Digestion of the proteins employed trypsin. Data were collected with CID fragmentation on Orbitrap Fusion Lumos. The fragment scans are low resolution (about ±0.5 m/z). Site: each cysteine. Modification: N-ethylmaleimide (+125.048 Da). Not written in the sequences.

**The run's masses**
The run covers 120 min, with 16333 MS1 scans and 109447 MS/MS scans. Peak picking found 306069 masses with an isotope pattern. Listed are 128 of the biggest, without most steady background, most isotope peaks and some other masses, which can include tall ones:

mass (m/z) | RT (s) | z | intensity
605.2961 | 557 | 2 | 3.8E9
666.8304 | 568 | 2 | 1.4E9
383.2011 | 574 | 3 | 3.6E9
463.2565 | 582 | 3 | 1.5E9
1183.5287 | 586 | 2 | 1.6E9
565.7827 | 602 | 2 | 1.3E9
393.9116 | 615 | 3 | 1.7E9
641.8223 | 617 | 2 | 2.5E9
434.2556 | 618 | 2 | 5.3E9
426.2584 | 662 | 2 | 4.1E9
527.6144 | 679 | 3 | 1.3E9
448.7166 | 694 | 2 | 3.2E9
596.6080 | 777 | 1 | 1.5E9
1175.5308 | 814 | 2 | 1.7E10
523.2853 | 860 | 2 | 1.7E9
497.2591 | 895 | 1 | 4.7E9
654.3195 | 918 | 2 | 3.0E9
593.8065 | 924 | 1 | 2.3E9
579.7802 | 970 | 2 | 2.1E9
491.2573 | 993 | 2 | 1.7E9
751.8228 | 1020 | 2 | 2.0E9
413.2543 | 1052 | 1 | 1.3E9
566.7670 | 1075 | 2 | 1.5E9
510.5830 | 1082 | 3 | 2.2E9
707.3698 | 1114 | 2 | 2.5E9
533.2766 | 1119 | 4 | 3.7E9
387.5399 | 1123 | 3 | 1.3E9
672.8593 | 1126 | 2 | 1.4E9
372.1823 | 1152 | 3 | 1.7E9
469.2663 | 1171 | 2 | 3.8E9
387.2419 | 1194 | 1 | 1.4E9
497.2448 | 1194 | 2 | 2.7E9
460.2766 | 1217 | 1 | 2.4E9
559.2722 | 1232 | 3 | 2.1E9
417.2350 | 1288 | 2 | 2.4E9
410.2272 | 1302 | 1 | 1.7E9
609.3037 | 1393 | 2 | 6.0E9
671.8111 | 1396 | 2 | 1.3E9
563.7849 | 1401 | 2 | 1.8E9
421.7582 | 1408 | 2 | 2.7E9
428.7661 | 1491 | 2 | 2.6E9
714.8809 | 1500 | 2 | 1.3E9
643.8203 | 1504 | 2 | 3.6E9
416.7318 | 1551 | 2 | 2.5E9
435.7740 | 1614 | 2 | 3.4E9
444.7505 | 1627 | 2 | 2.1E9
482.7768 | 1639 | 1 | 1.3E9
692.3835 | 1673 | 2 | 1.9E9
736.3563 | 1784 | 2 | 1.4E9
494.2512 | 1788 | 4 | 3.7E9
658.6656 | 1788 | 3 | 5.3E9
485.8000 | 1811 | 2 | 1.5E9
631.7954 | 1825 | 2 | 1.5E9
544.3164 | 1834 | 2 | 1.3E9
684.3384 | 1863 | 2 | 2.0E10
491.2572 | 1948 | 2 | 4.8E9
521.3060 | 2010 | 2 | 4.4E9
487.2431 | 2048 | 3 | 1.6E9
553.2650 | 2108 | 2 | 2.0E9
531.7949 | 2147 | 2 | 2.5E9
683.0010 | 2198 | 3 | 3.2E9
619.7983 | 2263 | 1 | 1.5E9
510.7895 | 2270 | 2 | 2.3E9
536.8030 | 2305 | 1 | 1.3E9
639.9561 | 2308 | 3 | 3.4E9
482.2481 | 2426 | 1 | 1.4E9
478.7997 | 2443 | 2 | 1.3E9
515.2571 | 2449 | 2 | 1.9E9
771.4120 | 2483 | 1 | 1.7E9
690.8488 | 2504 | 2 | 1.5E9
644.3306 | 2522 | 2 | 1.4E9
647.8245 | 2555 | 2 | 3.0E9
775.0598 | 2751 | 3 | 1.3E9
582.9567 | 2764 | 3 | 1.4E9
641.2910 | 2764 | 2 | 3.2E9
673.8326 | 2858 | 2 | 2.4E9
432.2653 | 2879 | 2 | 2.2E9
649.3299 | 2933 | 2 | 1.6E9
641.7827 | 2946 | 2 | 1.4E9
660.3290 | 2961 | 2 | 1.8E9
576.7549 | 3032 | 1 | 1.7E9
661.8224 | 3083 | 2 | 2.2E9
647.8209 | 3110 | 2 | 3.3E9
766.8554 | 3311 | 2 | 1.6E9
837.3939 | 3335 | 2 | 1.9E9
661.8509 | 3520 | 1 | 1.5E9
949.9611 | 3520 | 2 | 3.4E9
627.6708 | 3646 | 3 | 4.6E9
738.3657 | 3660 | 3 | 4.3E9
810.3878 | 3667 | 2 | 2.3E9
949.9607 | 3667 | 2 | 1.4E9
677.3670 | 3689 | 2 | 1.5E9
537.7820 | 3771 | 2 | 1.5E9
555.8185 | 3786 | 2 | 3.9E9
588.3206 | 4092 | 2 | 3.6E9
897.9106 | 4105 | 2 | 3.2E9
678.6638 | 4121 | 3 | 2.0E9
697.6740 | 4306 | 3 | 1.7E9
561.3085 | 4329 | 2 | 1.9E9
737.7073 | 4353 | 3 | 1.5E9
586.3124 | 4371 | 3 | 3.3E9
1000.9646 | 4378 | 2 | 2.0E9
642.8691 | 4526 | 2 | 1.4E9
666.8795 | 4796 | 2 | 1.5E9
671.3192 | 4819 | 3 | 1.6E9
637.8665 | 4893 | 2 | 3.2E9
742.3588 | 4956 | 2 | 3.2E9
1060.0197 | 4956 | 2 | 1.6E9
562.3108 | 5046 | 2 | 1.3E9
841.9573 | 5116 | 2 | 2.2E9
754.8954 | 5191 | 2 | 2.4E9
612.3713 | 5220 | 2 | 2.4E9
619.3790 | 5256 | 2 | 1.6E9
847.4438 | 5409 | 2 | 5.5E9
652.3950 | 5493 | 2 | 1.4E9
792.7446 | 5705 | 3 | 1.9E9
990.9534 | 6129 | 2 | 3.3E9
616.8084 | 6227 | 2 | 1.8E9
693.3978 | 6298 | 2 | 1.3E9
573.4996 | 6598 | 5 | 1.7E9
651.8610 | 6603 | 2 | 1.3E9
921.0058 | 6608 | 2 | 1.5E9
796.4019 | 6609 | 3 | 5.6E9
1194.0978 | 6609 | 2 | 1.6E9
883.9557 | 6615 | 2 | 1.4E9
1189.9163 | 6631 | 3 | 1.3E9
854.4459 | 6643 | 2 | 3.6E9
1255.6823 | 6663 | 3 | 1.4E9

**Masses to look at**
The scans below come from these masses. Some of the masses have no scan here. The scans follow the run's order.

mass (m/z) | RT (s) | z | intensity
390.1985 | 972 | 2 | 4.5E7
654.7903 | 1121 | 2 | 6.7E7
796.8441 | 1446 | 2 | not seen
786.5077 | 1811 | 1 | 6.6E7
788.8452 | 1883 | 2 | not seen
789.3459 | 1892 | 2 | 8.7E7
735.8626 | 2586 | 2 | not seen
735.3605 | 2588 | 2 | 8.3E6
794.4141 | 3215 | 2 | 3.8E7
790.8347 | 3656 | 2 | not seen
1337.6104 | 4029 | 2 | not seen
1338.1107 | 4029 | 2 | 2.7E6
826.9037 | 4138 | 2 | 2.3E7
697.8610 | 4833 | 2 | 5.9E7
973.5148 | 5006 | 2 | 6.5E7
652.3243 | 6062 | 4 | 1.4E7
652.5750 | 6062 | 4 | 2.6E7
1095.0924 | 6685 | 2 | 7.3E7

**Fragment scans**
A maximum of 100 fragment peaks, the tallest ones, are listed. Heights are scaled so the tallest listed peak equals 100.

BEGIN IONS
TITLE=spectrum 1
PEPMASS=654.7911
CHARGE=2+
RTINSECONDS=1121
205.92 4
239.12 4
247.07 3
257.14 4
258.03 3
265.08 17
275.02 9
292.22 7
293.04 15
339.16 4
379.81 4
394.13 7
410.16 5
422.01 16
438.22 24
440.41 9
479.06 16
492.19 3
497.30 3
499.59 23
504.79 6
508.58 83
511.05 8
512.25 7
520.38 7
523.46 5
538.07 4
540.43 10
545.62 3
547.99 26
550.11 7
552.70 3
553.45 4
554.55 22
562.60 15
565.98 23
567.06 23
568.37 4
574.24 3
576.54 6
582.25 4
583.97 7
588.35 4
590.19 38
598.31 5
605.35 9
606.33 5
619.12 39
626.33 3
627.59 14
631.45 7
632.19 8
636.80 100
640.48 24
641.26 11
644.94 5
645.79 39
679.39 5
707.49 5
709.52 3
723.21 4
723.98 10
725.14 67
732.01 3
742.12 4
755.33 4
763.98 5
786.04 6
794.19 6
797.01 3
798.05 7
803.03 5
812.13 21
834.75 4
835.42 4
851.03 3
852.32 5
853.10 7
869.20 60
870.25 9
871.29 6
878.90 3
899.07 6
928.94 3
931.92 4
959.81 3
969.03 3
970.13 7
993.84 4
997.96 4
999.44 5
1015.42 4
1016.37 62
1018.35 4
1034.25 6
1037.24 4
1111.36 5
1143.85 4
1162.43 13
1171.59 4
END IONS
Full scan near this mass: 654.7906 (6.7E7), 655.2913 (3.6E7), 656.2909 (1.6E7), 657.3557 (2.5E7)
Peak identities:
* 438.22 = y(3)
* 725.14 = y(6)
* 812.13 = y(7)
* 869.20 = y(8)
* 1016.37 = y(9)
* 508.58 = y(9)++
* 590.19 = y(10)++
* 293.04 = b(2)
* 583.97 = b(5)
* 742.12 = b(7)
* 1034.25 = b(9)
* 550.11 = y(4)-NH3
* 794.19 = y(7)-H2O
* 499.59 = y(9)-H2O++
* 422.01 = b(3)-H2O
* 479.06 = b(4)-H2O
* 565.98 = b(5)-H2O
* 723.98 = b(7)-H2O
* 853.10 = b(8)-H2O
* 265.08 = a(2)
* 275.02 = y(2) or b(2)-H2O
* 1162.43 = b(10) or y(10)-NH3
* 645.79 = precursor-H2O++
* 870.25 = y(8) isotope
Ranked matches:
1. EYFGSASEYQK [confident, 99%]

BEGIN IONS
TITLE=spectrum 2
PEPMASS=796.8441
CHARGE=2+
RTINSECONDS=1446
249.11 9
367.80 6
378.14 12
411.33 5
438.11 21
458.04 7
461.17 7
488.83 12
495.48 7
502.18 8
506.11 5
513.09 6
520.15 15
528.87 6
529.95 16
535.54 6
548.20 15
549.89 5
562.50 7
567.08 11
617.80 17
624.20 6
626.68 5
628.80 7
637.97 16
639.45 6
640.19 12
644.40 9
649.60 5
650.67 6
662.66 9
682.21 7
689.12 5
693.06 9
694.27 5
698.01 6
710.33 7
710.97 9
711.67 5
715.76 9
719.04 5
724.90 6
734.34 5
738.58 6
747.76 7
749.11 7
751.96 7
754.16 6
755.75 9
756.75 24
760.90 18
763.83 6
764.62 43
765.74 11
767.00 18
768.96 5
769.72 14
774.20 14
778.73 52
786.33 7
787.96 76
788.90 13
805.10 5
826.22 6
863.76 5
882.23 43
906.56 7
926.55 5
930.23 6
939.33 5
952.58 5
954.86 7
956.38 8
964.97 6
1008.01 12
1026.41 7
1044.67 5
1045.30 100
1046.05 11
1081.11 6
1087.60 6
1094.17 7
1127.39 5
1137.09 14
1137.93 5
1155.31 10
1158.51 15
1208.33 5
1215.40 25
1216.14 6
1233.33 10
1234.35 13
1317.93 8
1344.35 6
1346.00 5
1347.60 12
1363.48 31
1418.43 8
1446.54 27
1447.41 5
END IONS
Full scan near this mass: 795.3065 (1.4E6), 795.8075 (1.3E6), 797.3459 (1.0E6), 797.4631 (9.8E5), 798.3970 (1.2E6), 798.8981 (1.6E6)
Peak identities:
* 438.11 = y(3)
* 567.08 = y(4)
* 637.97 = y(5)
* 767.00 = y(6)
* 882.23 = y(7)
* 1045.30 = y(8)
* 1158.51 = y(9)
* 1215.40 = y(10)
* 1344.35 = y(11)
* 249.11 = b(2)
* 378.14 = b(3)
* 548.20 = b(5)
* 710.97 = b(6)
* 826.22 = b(7)
* 1026.41 = b(9)
* 1155.31 = b(10)
* 1446.54 = b(12)
* 529.95 = b(5)-H2O
* 693.06 = b(6)-H2O
* 520.15 = a(5)
* 1418.43 = a(12)
* 787.96 = precursor-H2O++
* 1447.41 = b(12) isotope
Ranked matches:
1. M[Oxidation]TEGIYDEAEYQK [confident, 99%]

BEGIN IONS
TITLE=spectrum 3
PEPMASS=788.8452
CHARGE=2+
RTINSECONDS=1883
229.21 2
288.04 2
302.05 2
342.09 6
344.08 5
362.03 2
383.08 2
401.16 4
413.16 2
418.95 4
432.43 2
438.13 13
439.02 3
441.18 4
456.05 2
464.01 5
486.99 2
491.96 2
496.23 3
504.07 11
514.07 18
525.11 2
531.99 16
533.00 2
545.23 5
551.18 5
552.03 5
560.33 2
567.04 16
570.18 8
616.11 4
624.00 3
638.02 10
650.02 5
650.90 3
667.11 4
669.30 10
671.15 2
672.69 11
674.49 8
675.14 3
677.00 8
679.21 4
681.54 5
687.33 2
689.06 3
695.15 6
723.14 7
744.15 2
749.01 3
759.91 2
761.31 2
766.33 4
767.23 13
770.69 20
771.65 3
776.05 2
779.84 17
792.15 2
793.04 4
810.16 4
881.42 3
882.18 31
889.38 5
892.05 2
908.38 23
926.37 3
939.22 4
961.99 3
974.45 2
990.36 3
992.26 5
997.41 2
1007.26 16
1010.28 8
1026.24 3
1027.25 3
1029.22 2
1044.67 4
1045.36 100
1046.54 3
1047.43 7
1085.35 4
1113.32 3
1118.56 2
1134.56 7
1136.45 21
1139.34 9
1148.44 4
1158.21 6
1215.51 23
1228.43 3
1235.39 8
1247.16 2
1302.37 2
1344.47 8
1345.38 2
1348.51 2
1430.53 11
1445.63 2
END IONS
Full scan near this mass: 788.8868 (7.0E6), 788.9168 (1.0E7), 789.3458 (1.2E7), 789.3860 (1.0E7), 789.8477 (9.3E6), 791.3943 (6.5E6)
Compared with scan 2, this peptide measures about 16.00 Da lighter. Recurring here: that scan's y(3), y(4), y(5), y(6), y(7), y(8), y(10) and y(11). Moved by the same mass: scan 2's b(3) to 362.03, b(5) to 531.99, b(6) to 695.15, b(7) to 810.16, b(9) to 1010.28.
Peak identities:
* 438.13 = y(3)
* 567.04 = y(4)
* 638.02 = y(5)
* 767.23 = y(6)
* 882.18 = y(7)
* 1045.36 = y(8)
* 1215.51 = y(10)
* 1344.47 = y(11)
* 672.69 = y(11)++
* 1445.63 = y(12)
* 362.03 = b(3)
* 418.95 = b(4)
* 531.99 = b(5)
* 695.15 = b(6)
* 810.16 = b(7)
* 939.22 = b(8)
* 1010.28 = b(9)
* 1139.34 = b(10)
* 1302.37 = b(11)
* 1430.53 = b(12)
* 344.08 = b(3)-H2O
* 401.16 = b(4)-H2O
* 792.15 = b(7)-H2O
* 992.26 = b(9)-H2O
* 504.07 = a(5)
* 514.07 = b(5)-H2O or y(8)-H2O++
* 779.84 = precursor-H2O++
* 439.02 = y(3) isotope
* 533.00 = b(5) isotope
* 1046.54 = y(8) isotope
* 1345.38 = y(11) isotope
Ranked matches:
1. MTEGIYDEAEYQK [confident, 99%]

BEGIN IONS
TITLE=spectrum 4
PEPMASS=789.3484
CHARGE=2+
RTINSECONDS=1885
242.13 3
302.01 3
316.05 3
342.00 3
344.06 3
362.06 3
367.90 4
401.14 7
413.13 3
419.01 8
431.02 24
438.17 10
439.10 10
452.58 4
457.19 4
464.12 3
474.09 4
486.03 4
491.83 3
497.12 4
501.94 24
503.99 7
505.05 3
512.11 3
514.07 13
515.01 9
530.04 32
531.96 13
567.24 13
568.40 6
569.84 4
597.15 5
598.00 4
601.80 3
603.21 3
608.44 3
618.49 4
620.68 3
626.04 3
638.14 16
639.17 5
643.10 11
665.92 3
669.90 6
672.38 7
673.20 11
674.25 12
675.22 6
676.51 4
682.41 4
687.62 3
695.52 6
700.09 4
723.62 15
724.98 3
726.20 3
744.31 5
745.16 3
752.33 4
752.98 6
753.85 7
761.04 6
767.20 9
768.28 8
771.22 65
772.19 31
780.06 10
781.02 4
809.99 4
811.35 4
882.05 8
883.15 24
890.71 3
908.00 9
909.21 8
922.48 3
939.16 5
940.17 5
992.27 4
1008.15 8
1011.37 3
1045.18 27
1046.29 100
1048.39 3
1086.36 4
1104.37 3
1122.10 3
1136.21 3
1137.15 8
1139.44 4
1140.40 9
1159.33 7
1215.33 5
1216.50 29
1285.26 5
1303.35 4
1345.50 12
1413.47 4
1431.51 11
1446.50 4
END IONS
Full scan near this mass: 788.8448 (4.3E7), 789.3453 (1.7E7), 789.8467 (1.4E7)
Compared with scan 3, the neutral mass is about 1.01 Da heavier. Shared peaks include scan 3's b(3), b(4), b(5), b(8) and b(10).
Peak identities:
* 439.10 = y(3)
* 883.15 = y(7)
* 1046.29 = y(8)
* 1159.33 = y(9)
* 1216.50 = y(10)
* 1345.50 = y(11)
* 673.20 = y(11)++
* 1446.50 = y(12)
* 723.62 = y(12)++
* 362.06 = b(3)
* 419.01 = b(4)
* 531.96 = b(5)
* 939.16 = b(8)
* 1139.44 = b(10)
* 1431.51 = b(12)
* 344.06 = b(3)-H2O
* 401.14 = b(4)-H2O
* 514.07 = b(5)-H2O
* 992.27 = b(9)-H2O
* 1413.47 = b(12)-H2O
* 780.06 = precursor-H2O++
Ranked matches:
1. MTEGIYDEAEYQ[Deamidated]K [likely, 80%]
2. MTEGIYDEAEYQK at M+1 [unlikely, 10%]

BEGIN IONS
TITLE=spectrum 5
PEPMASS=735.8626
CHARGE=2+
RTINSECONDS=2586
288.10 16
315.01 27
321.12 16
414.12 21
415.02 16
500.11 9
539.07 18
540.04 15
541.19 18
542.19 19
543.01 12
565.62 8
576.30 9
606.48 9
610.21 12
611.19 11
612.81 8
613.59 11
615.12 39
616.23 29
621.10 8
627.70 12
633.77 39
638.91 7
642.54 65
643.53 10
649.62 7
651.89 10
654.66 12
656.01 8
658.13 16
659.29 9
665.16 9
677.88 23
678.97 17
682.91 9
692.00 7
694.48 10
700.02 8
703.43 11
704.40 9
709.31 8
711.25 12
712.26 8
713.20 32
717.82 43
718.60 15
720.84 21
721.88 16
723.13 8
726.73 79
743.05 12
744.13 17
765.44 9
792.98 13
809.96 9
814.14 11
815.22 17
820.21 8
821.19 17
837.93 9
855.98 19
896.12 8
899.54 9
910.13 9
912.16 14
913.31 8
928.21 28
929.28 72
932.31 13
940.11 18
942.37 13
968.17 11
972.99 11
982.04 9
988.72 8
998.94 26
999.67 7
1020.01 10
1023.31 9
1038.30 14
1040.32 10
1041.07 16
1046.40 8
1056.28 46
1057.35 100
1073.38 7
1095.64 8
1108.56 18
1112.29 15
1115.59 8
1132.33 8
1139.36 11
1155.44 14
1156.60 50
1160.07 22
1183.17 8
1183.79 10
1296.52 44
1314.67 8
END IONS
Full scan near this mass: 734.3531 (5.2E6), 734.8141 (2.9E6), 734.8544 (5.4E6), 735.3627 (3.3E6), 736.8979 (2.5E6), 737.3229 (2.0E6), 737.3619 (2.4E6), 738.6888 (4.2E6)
Peak identities:
* 288.10 = y(2)
* 615.12 = y(4)
* 814.14 = y(6)
* 928.21 = y(7)
* 1056.28 = y(8)
* 1155.44 = y(9)
* 642.54 = y(10)++
* 677.88 = y(11)++
* 315.01 = b(3)
* 414.12 = b(4)
* 542.19 = b(5)
* 656.01 = b(6)
* 709.31 = b(7)-H2O
Ranked matches:
1. DAQVQNAQCVLR at M+1 [probable, 90%]
2. DAQVQNAQ[Deamidated]CVLR [unlikely, 5%]

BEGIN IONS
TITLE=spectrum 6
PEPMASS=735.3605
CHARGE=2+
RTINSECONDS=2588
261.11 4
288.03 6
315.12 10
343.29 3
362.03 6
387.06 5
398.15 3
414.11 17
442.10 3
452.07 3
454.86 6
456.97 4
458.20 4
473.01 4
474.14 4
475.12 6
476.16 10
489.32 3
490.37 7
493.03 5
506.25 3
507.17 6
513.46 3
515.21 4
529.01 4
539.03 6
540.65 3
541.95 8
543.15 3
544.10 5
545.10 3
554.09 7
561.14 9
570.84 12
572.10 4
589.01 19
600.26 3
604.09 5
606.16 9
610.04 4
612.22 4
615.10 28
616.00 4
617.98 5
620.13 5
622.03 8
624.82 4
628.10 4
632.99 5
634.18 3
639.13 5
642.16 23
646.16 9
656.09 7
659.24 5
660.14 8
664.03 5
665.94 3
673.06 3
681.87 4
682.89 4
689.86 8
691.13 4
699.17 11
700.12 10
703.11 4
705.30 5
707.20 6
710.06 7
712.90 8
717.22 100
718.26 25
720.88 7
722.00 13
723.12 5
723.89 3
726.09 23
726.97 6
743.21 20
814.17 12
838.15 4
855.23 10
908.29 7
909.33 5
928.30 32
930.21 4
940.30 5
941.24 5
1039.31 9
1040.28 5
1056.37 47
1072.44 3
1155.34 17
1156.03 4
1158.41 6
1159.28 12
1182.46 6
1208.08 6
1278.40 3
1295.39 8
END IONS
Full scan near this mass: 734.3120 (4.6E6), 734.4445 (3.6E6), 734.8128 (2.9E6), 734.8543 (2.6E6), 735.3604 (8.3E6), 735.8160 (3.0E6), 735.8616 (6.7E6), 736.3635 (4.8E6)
Peak identities:
* 288.03 = y(2)
* 387.06 = y(3)
* 615.10 = y(4)
* 743.21 = y(5)
* 814.17 = y(6)
* 928.30 = y(7)
* 1056.37 = y(8)
* 1155.34 = y(9)
* 642.16 = y(10)++
* 315.12 = b(3)
* 414.11 = b(4)
* 656.09 = b(6)
* 855.23 = b(8)
* 1182.46 = b(10)
* 1295.39 = b(11)
* 1039.31 = y(8)-NH3
* 639.13 = b(6)-NH3
* 710.06 = b(7)-NH3
* 838.15 = b(8)-NH3
* 1278.40 = b(11)-NH3
* 699.17 = a(7)
* 616.00 = y(4) isotope
* 1040.28 = y(8)-NH3 isotope
Ranked matches:
1. DAQVQNAQCVLR [confident, 99%]

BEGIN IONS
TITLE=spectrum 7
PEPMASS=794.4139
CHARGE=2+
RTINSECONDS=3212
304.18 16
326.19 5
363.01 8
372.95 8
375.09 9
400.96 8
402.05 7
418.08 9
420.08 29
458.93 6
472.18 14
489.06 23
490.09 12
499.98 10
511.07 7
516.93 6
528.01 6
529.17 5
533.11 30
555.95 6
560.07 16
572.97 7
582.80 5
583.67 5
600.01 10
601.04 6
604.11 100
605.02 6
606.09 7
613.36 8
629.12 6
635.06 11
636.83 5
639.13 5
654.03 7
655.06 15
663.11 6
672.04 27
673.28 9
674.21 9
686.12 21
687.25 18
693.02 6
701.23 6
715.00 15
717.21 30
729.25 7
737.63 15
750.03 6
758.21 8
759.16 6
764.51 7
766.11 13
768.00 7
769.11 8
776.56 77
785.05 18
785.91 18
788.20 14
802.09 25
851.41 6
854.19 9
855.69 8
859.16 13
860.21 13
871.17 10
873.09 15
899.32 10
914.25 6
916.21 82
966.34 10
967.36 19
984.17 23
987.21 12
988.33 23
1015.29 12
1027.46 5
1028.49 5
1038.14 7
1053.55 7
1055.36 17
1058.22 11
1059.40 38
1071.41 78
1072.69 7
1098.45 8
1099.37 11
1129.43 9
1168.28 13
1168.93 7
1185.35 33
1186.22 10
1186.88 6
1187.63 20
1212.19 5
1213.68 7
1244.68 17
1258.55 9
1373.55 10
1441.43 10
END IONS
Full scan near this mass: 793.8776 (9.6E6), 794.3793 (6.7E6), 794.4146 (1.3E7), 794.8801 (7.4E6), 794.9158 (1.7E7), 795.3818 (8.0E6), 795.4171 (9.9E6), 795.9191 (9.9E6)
Peak identities:
* 363.01 = y(3)
* 420.08 = y(4)
* 533.11 = y(5)
* 604.11 = y(6)
* 717.21 = y(7)
* 788.20 = y(8)
* 916.21 = y(9)
* 1015.29 = y(10)
* 1129.43 = y(11)
* 1244.68 = y(12)
* 1373.55 = y(13)
* 458.93 = b(4)
* 572.97 = b(5)
* 672.04 = b(6)
* 871.17 = b(8)
* 984.17 = b(9)
* 1055.36 = b(10)
* 1168.28 = b(11)
* 1441.43 = b(14)
* 899.32 = y(9)-NH3
* 555.95 = b(5)-NH3
* 654.03 = b(6)-H2O
* 655.06 = b(6)-NH3
* 854.19 = b(8)-NH3
* 966.34 = b(9)-H2O
* 967.36 = b(9)-NH3
* 785.05 = precursor-H2O++
* 605.02 = y(6) isotope
Ranked matches:
1. ITEDNVQAIALGTDK [confident, 99%]

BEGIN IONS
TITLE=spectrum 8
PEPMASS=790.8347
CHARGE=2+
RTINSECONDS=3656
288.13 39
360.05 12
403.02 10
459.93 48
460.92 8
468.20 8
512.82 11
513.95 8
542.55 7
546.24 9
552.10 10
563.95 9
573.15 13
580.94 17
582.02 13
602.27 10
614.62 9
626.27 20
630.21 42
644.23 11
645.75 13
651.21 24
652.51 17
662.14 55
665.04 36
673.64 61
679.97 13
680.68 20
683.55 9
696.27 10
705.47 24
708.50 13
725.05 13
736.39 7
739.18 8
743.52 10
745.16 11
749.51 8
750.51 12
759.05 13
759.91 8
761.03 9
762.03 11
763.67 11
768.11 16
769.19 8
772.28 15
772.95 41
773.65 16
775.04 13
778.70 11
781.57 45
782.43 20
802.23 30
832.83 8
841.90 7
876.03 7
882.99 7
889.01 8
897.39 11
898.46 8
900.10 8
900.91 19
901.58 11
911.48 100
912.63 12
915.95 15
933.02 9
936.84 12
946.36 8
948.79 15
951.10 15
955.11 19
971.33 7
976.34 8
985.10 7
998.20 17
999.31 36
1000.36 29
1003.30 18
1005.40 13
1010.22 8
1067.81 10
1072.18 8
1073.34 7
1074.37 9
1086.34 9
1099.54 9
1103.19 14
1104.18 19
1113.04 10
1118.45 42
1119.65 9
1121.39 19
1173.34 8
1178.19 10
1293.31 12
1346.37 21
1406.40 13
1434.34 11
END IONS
Peak identities:
* 288.13 = y(2)
* 403.02 = y(3)
* 459.93 = y(4)
* 573.15 = y(5)
* 630.21 = y(6)
* 745.16 = y(7)
* 802.23 = y(8)
* 1003.30 = y(10)
* 1118.45 = y(11)
* 1346.37 = y(12)
* 673.64 = y(12)++
* 665.04 = b(5)
* 951.10 = b(8)
* 1121.39 = b(10)
* 1178.19 = b(11)
* 1293.31 = b(12)
* 1406.40 = b(13)
* 761.03 = b(6)-H2O
* 762.03 = b(6)-NH3
* 1103.19 = b(10)-H2O
* 781.57 = precursor-H2O++
* 460.92 = y(4) isotope
Ranked matches:
1. SFCDSNGDGIGDIR [confident, 99%]

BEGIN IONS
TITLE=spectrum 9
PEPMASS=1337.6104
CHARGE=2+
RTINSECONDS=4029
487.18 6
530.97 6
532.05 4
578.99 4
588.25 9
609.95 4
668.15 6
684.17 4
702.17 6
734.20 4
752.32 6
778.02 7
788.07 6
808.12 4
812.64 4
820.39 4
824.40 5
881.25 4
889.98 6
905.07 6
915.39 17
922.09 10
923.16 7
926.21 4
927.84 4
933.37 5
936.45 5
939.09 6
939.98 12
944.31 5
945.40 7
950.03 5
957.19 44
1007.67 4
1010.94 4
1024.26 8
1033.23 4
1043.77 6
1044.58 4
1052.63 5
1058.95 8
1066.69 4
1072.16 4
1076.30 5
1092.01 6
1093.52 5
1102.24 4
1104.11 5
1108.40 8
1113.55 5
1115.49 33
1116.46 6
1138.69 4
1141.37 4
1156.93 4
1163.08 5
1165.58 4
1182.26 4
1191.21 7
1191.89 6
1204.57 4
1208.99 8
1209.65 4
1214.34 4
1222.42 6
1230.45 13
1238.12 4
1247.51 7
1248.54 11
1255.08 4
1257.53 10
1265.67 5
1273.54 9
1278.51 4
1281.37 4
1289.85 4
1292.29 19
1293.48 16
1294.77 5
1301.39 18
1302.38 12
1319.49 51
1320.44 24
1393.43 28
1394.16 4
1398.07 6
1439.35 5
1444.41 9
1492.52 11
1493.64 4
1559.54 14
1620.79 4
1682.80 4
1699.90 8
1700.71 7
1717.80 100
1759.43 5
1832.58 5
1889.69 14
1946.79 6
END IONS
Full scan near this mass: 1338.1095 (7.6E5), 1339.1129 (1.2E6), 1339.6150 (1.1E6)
Peak identities:
* 487.18 = y(5)
* 588.25 = y(6)
* 915.39 = y(9)
* 1115.49 = y(11)
* 1230.45 = y(12)
* 1393.43 = y(13)
* 1492.52 = y(14)
* 1717.80 = y(16)
* 1832.58 = y(17)
* 1889.69 = y(18)
* 957.19 = b(9)
* 1182.26 = b(11)
* 1281.37 = b(12)
* 1444.41 = b(13)
* 1559.54 = b(14)
* 1116.46 = y(11) isotope
* 1493.64 = y(14) isotope
Ranked matches:
1. WAGLNENGDPQVYDAENNVTSGPAR [confident, 99%]

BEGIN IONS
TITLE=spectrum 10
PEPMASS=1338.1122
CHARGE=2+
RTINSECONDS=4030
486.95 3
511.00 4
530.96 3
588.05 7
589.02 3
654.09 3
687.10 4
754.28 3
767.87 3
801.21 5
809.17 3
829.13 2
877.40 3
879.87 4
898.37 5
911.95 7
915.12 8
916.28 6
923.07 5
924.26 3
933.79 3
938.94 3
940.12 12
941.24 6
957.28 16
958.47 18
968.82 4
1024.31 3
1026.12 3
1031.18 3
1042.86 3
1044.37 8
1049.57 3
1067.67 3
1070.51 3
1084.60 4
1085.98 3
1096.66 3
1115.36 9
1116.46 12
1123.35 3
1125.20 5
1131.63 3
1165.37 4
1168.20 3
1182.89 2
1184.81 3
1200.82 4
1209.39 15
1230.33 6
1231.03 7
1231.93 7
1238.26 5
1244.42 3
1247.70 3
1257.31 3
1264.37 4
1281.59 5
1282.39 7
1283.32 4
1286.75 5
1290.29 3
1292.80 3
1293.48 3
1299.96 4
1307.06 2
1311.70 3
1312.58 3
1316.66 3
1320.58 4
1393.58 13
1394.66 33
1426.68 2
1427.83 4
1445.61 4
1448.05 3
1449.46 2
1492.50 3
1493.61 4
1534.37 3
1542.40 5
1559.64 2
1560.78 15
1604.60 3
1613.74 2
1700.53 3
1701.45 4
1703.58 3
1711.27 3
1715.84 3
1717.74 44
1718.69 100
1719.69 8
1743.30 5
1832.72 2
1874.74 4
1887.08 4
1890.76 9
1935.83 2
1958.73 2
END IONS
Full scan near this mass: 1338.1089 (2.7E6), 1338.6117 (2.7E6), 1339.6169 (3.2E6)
Peak identities:
* 588.05 = y(6)
* 801.21 = y(8)
* 915.12 = y(9)
* 1044.37 = y(10)
* 1115.36 = y(11)
* 1230.33 = y(12)
* 1393.58 = y(13)
* 1492.50 = y(14)
* 1717.74 = y(16)
* 1832.72 = y(17)
* 1209.39 = y(23)++
* 957.28 = b(9)
* 1281.59 = b(12)
* 1559.64 = b(14)
* 898.37 = y(9)-NH3
* 654.09 = b(6)-NH3
* 940.12 = b(9)-NH3
* 1165.37 = b(11)-NH3
* 1264.37 = b(12)-NH3
* 589.02 = y(6) isotope
* 916.28 = y(9) isotope
* 941.24 = b(9)-NH3 isotope
Ranked matches:
1. WAGLNENGDPQVYDAENNVTSGPAR at M+1 [probable, 95%]

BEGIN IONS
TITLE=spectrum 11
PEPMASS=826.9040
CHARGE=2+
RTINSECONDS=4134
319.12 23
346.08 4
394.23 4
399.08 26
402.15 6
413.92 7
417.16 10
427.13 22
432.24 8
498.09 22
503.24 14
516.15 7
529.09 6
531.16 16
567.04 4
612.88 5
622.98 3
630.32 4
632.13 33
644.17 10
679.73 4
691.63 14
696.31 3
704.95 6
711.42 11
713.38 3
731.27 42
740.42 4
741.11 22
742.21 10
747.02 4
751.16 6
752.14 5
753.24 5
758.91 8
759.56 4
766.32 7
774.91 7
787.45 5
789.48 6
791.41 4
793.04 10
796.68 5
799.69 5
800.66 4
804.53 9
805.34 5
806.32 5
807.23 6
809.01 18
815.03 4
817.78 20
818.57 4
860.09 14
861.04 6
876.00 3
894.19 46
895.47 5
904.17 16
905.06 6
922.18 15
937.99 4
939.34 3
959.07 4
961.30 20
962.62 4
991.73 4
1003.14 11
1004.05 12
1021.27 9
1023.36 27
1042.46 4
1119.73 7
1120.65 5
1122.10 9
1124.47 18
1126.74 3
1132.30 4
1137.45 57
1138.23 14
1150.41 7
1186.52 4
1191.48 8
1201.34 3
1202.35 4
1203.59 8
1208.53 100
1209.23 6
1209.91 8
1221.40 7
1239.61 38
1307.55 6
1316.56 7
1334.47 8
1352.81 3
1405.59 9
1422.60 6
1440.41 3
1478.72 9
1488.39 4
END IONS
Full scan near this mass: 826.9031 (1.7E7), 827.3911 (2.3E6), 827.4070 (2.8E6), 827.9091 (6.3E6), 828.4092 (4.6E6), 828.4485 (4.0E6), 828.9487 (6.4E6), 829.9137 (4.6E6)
Peak identities:
* 319.12 = y(3)
* 432.24 = y(4)
* 503.24 = y(5)
* 632.13 = y(6)
* 731.27 = y(7)
* 894.19 = y(8)
* 1023.36 = y(9)
* 1137.45 = y(10)
* 1208.53 = y(11)
* 1307.55 = y(12)
* 1422.60 = y(13)
* 346.08 = b(3)
* 516.15 = b(5)
* 630.32 = b(6)
* 922.18 = b(8)
* 1021.27 = b(9)
* 1150.41 = b(10)
* 1221.40 = b(11)
* 1334.47 = b(12)
* 1405.59 = b(13)
* 713.38 = y(7)-H2O
* 1191.48 = y(11)-NH3
* 427.13 = b(4)-H2O
* 498.09 = b(5)-H2O
* 741.11 = b(7)-H2O
* 904.17 = b(8)-H2O
* 1132.30 = b(10)-H2O
* 1316.56 = b(12)-H2O
* 417.16 = a(4)
* 817.78 = precursor-H2O++
* 905.06 = b(8)-H2O isotope
Ranked matches:
1. ETDVANEYVEALATK [confident, 99%]

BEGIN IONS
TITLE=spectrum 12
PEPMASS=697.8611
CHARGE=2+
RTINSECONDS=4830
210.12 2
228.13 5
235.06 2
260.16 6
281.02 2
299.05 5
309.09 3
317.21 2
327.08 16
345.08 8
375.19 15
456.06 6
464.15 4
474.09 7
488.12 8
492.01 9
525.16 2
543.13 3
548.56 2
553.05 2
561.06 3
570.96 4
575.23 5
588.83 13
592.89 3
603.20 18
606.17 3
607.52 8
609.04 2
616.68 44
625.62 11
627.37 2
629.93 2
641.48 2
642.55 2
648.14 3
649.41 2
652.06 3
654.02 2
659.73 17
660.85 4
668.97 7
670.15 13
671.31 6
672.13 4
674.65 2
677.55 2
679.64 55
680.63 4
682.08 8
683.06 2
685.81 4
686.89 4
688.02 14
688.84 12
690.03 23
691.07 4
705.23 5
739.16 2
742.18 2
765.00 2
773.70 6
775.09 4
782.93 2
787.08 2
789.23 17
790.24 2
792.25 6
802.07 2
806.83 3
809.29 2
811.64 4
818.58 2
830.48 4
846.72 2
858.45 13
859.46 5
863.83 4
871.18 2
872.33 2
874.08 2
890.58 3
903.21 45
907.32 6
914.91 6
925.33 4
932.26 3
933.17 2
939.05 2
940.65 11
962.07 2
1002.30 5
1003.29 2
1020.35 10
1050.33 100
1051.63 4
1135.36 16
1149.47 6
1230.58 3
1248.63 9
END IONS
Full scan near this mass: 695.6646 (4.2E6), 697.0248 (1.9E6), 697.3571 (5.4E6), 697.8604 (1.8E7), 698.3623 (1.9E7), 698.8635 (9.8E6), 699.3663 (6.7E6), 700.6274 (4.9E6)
Peak identities:
* 260.16 = y(2)
* 375.19 = y(3)
* 488.12 = y(4)
* 603.20 = y(5)
* 690.03 = y(6)
* 789.23 = y(7)
* 903.21 = y(8)
* 1050.33 = y(9)
* 1149.47 = y(10)
* 625.62 = y(11)++
* 345.08 = b(4)
* 492.01 = b(5)
* 606.17 = b(6)
* 705.23 = b(7)
* 792.25 = b(8)
* 907.32 = b(9)
* 1020.35 = b(10)
* 1135.36 = b(11)
* 1248.63 = b(12)
* 616.68 = y(11)-H2O++
* 327.08 = b(4)-H2O
* 474.09 = b(5)-H2O
* 1002.30 = b(10)-H2O
* 1230.58 = b(12)-H2O
* 464.15 = a(5)
* 691.07 = y(6) isotope
* 790.24 = y(7) isotope
Ranked matches:
1. GSTVFNVSDLDLK [confident, 99%]

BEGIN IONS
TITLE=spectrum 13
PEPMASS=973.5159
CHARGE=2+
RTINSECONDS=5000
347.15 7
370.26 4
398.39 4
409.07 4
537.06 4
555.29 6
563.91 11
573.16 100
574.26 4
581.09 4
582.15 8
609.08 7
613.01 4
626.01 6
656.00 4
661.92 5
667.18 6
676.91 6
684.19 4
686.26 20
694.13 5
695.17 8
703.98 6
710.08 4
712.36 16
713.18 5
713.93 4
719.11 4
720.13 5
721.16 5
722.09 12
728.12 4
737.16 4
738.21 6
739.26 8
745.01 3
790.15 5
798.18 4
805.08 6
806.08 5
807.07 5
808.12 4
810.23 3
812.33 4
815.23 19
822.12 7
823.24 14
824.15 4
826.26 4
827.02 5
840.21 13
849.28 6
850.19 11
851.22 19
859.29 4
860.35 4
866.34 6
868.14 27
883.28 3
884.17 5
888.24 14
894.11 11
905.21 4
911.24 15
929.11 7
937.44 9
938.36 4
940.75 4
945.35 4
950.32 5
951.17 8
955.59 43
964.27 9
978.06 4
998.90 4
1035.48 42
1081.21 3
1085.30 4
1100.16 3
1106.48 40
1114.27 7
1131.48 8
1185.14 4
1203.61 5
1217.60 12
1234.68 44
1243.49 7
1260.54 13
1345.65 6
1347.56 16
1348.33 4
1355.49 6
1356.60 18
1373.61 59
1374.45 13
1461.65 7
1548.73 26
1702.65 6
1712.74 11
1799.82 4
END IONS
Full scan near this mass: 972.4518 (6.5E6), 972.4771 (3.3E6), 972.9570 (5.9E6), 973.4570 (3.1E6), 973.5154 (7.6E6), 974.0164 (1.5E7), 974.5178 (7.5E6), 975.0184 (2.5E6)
Peak identities:
* 347.15 = y(3)
* 573.16 = y(5)
* 686.26 = y(6)
* 815.23 = y(7)
* 1035.48 = y(9)
* 1106.48 = y(10)
* 1234.68 = y(11)
* 1347.56 = y(12)
* 1461.65 = y(13)
* 1548.73 = y(14)
* 888.24 = y(17)++
* 712.36 = b(8)
* 840.21 = b(9)
* 911.24 = b(10)
* 1131.48 = b(12)
* 1260.54 = b(13)
* 1373.61 = b(14)
* 1712.74 = b(17)
* 1799.82 = b(18)
* 555.29 = y(5)-H2O
* 1217.60 = y(11)-NH3
* 581.09 = b(7)-H2O
* 582.15 = b(7)-NH3
* 694.13 = b(8)-H2O
* 695.17 = b(8)-NH3
* 823.24 = b(9)-NH3
* 950.32 = b(11)-H2O
* 1243.49 = b(13)-NH3
* 1355.49 = b(14)-H2O
* 1356.60 = b(14)-NH3
* 370.26 = a(5)
* 684.19 = a(8)
* 812.33 = a(9)
* 964.27 = precursor-H2O++
* 574.26 = y(5) isotope
* 713.18 = b(8) isotope
* 824.15 = b(9)-NH3 isotope
* 1374.45 = b(14) isotope
Ranked matches:
1. VAGGISNIQAGYEIPELSK [confident, 99%]

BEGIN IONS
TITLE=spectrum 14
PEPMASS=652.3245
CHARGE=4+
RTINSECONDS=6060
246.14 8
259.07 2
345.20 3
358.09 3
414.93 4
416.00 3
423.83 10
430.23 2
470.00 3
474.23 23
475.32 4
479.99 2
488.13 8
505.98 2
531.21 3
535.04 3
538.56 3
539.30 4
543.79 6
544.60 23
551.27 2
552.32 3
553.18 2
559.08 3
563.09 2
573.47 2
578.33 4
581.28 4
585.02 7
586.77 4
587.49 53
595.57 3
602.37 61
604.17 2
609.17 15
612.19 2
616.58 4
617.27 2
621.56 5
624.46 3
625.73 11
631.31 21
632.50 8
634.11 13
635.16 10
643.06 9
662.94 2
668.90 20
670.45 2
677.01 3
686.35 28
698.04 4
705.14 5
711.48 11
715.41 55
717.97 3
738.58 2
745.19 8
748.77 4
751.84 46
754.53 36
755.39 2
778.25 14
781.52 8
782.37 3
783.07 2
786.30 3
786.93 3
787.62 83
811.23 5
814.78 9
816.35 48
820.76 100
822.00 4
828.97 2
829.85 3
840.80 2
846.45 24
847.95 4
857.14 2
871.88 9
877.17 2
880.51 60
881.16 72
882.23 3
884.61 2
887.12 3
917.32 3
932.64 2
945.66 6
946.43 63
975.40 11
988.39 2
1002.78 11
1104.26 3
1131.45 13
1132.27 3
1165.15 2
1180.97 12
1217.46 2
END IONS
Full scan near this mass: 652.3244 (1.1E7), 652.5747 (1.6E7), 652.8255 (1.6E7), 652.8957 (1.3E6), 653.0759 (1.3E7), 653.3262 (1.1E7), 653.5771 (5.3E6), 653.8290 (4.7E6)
Peak identities:
* 246.14 = y(2)
* 345.20 = y(3)
* 474.23 = y(4)
* 602.37 = y(5)
* 715.41 = y(6)
* 846.45 = y(7)
* 423.83 = y(7)++
* 711.48 = y(18)+++
* 612.19 = b(6)
* 609.17 = b(11)++
* 751.84 = b(14)++
* 881.16 = b(16)++
* 587.49 = b(16)+++
* 946.43 = b(17)++
* 631.31 = b(17)+++
* 1002.78 = b(18)++
* 1131.45 = b(20)++
* 1180.97 = b(21)++
* 787.62 = b(21)+++
* 820.76 = b(22)+++
* 871.88 = b(16)-H2O++
* 544.60 = b(15)+++ or b(10)++
* 686.35 = b(13)++ or y(12)-H2O++
* 816.35 = y(14)++ or b(15)++
* 975.40 = b(9) or y(8)
* 475.32 = y(4) isotope
Ranked matches:
1. MTNAGHLHIIEPGMEEMLQEVVK [confident, 99%]

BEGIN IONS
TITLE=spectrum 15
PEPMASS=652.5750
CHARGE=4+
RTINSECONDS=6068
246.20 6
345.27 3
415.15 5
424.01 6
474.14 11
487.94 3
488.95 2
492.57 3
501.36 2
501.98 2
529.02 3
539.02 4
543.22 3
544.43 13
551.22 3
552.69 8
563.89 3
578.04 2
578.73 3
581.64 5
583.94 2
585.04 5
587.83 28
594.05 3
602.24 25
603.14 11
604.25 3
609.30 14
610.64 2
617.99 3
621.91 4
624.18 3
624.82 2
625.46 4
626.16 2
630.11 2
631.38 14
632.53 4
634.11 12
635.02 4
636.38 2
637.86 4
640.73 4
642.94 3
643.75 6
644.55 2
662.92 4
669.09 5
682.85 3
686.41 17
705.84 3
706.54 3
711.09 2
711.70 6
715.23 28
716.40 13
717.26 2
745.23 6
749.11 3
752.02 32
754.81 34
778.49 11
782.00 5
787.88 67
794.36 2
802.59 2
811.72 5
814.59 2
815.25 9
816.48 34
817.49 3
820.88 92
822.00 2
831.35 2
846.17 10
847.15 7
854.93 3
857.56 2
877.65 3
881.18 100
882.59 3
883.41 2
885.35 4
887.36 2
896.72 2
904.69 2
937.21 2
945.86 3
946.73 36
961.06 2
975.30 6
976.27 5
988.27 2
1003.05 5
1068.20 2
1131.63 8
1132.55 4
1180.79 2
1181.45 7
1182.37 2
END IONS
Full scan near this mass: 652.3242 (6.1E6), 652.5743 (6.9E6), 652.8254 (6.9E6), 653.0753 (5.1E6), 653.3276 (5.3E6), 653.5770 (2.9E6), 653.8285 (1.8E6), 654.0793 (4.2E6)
Peak identities:
* 474.14 = y(4)
* 602.24 = y(5)
* 715.23 = y(6)
* 846.17 = y(7)
* 609.30 = b(11)++
* 752.02 = b(14)++
* 881.18 = b(16)++
* 587.83 = b(16)+++
* 946.73 = b(17)++
* 631.38 = b(17)+++
* 754.81 = b(20)+++
* 787.88 = b(21)+++
* 820.88 = b(22)+++
* 686.41 = b(13)++ or y(12)-H2O++
* 816.48 = y(14)++ or b(15)++
* 603.14 = y(5) isotope
* 716.40 = y(6) isotope
* 847.15 = y(7) isotope
Ranked matches:
1. MTNAGHLHIIEPGMEEMLQEVVK at M+1 [confident, 99%]

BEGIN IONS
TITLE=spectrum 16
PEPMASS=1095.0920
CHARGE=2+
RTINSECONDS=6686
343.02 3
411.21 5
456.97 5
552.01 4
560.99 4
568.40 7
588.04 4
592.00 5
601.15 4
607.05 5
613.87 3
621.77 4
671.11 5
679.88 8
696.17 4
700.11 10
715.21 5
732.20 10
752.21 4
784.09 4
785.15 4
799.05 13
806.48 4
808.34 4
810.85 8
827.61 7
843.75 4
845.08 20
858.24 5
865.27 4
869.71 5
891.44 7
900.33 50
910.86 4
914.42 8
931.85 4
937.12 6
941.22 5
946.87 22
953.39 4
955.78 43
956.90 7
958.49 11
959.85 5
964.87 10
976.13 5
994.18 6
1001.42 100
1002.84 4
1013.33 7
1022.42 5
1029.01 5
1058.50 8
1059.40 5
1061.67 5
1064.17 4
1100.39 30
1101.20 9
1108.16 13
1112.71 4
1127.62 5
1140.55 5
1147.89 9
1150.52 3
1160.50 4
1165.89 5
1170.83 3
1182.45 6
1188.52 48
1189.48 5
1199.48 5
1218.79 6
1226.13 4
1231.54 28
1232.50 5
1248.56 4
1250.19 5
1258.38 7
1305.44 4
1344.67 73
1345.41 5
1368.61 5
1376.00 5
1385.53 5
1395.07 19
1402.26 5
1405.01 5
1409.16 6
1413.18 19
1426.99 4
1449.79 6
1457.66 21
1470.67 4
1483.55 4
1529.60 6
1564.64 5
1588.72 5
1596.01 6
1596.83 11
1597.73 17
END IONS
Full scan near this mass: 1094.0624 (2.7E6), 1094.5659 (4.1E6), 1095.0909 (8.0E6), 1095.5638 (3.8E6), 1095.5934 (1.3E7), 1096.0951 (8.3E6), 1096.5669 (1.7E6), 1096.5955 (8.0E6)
Peak identities:
* 1001.42 = y(9)
* 1100.39 = y(10)
* 1231.54 = y(11)
* 1344.67 = y(12)
* 1457.66 = y(13)
* 1588.72 = y(14)
* 900.33 = y(16)++
* 964.87 = y(17)++
* 601.15 = b(5)
* 732.20 = b(6)
* 958.49 = b(8)
* 1188.52 = b(10)
* 1529.60 = b(13)
* 955.78 = y(17)-H2O++
* 715.21 = b(6)-NH3
* 1160.50 = a(10)
* 1101.20 = y(10) isotope
* 1189.48 = b(10) isotope
* 1232.50 = y(11) isotope
Ranked matches:
1. LFEPNMILMVPLMVETLAK [confident, 99%]

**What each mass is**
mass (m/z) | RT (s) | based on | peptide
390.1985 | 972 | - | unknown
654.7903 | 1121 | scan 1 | EYFGSASEYQK
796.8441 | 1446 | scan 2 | M[Oxidation]TEGIYDEAEYQK
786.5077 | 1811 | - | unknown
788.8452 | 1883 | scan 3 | MTEGIYDEAEYQK
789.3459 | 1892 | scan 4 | MTEGIYDEAEYQ[Deamidated]K (uncertain)
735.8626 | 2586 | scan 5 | DAQVQNAQCVLR at M+1
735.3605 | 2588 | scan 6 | DAQVQNAQCVLR
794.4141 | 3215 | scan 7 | ITEDNVQAIALGTDK
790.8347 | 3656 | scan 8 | SFCDSNGDGIGDIR
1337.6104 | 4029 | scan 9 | WAGLNENGDPQVYDAENNVTSGPAR
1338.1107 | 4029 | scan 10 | WAGLNENGDPQVYDAENNVTSGPAR at M+1
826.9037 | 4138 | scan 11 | ETDVANEYVEALATK
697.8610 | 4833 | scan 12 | GSTVFNVSDLDLK
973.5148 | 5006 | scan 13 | VAGGISNIQAGYEIPELSK
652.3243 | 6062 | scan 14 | MTNAGHLHIIEPGMEEMLQEVVK
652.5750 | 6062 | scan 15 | MTNAGHLHIIEPGMEEMLQEVVK at M+1
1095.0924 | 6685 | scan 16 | LFEPNMILMVPLMVETLAK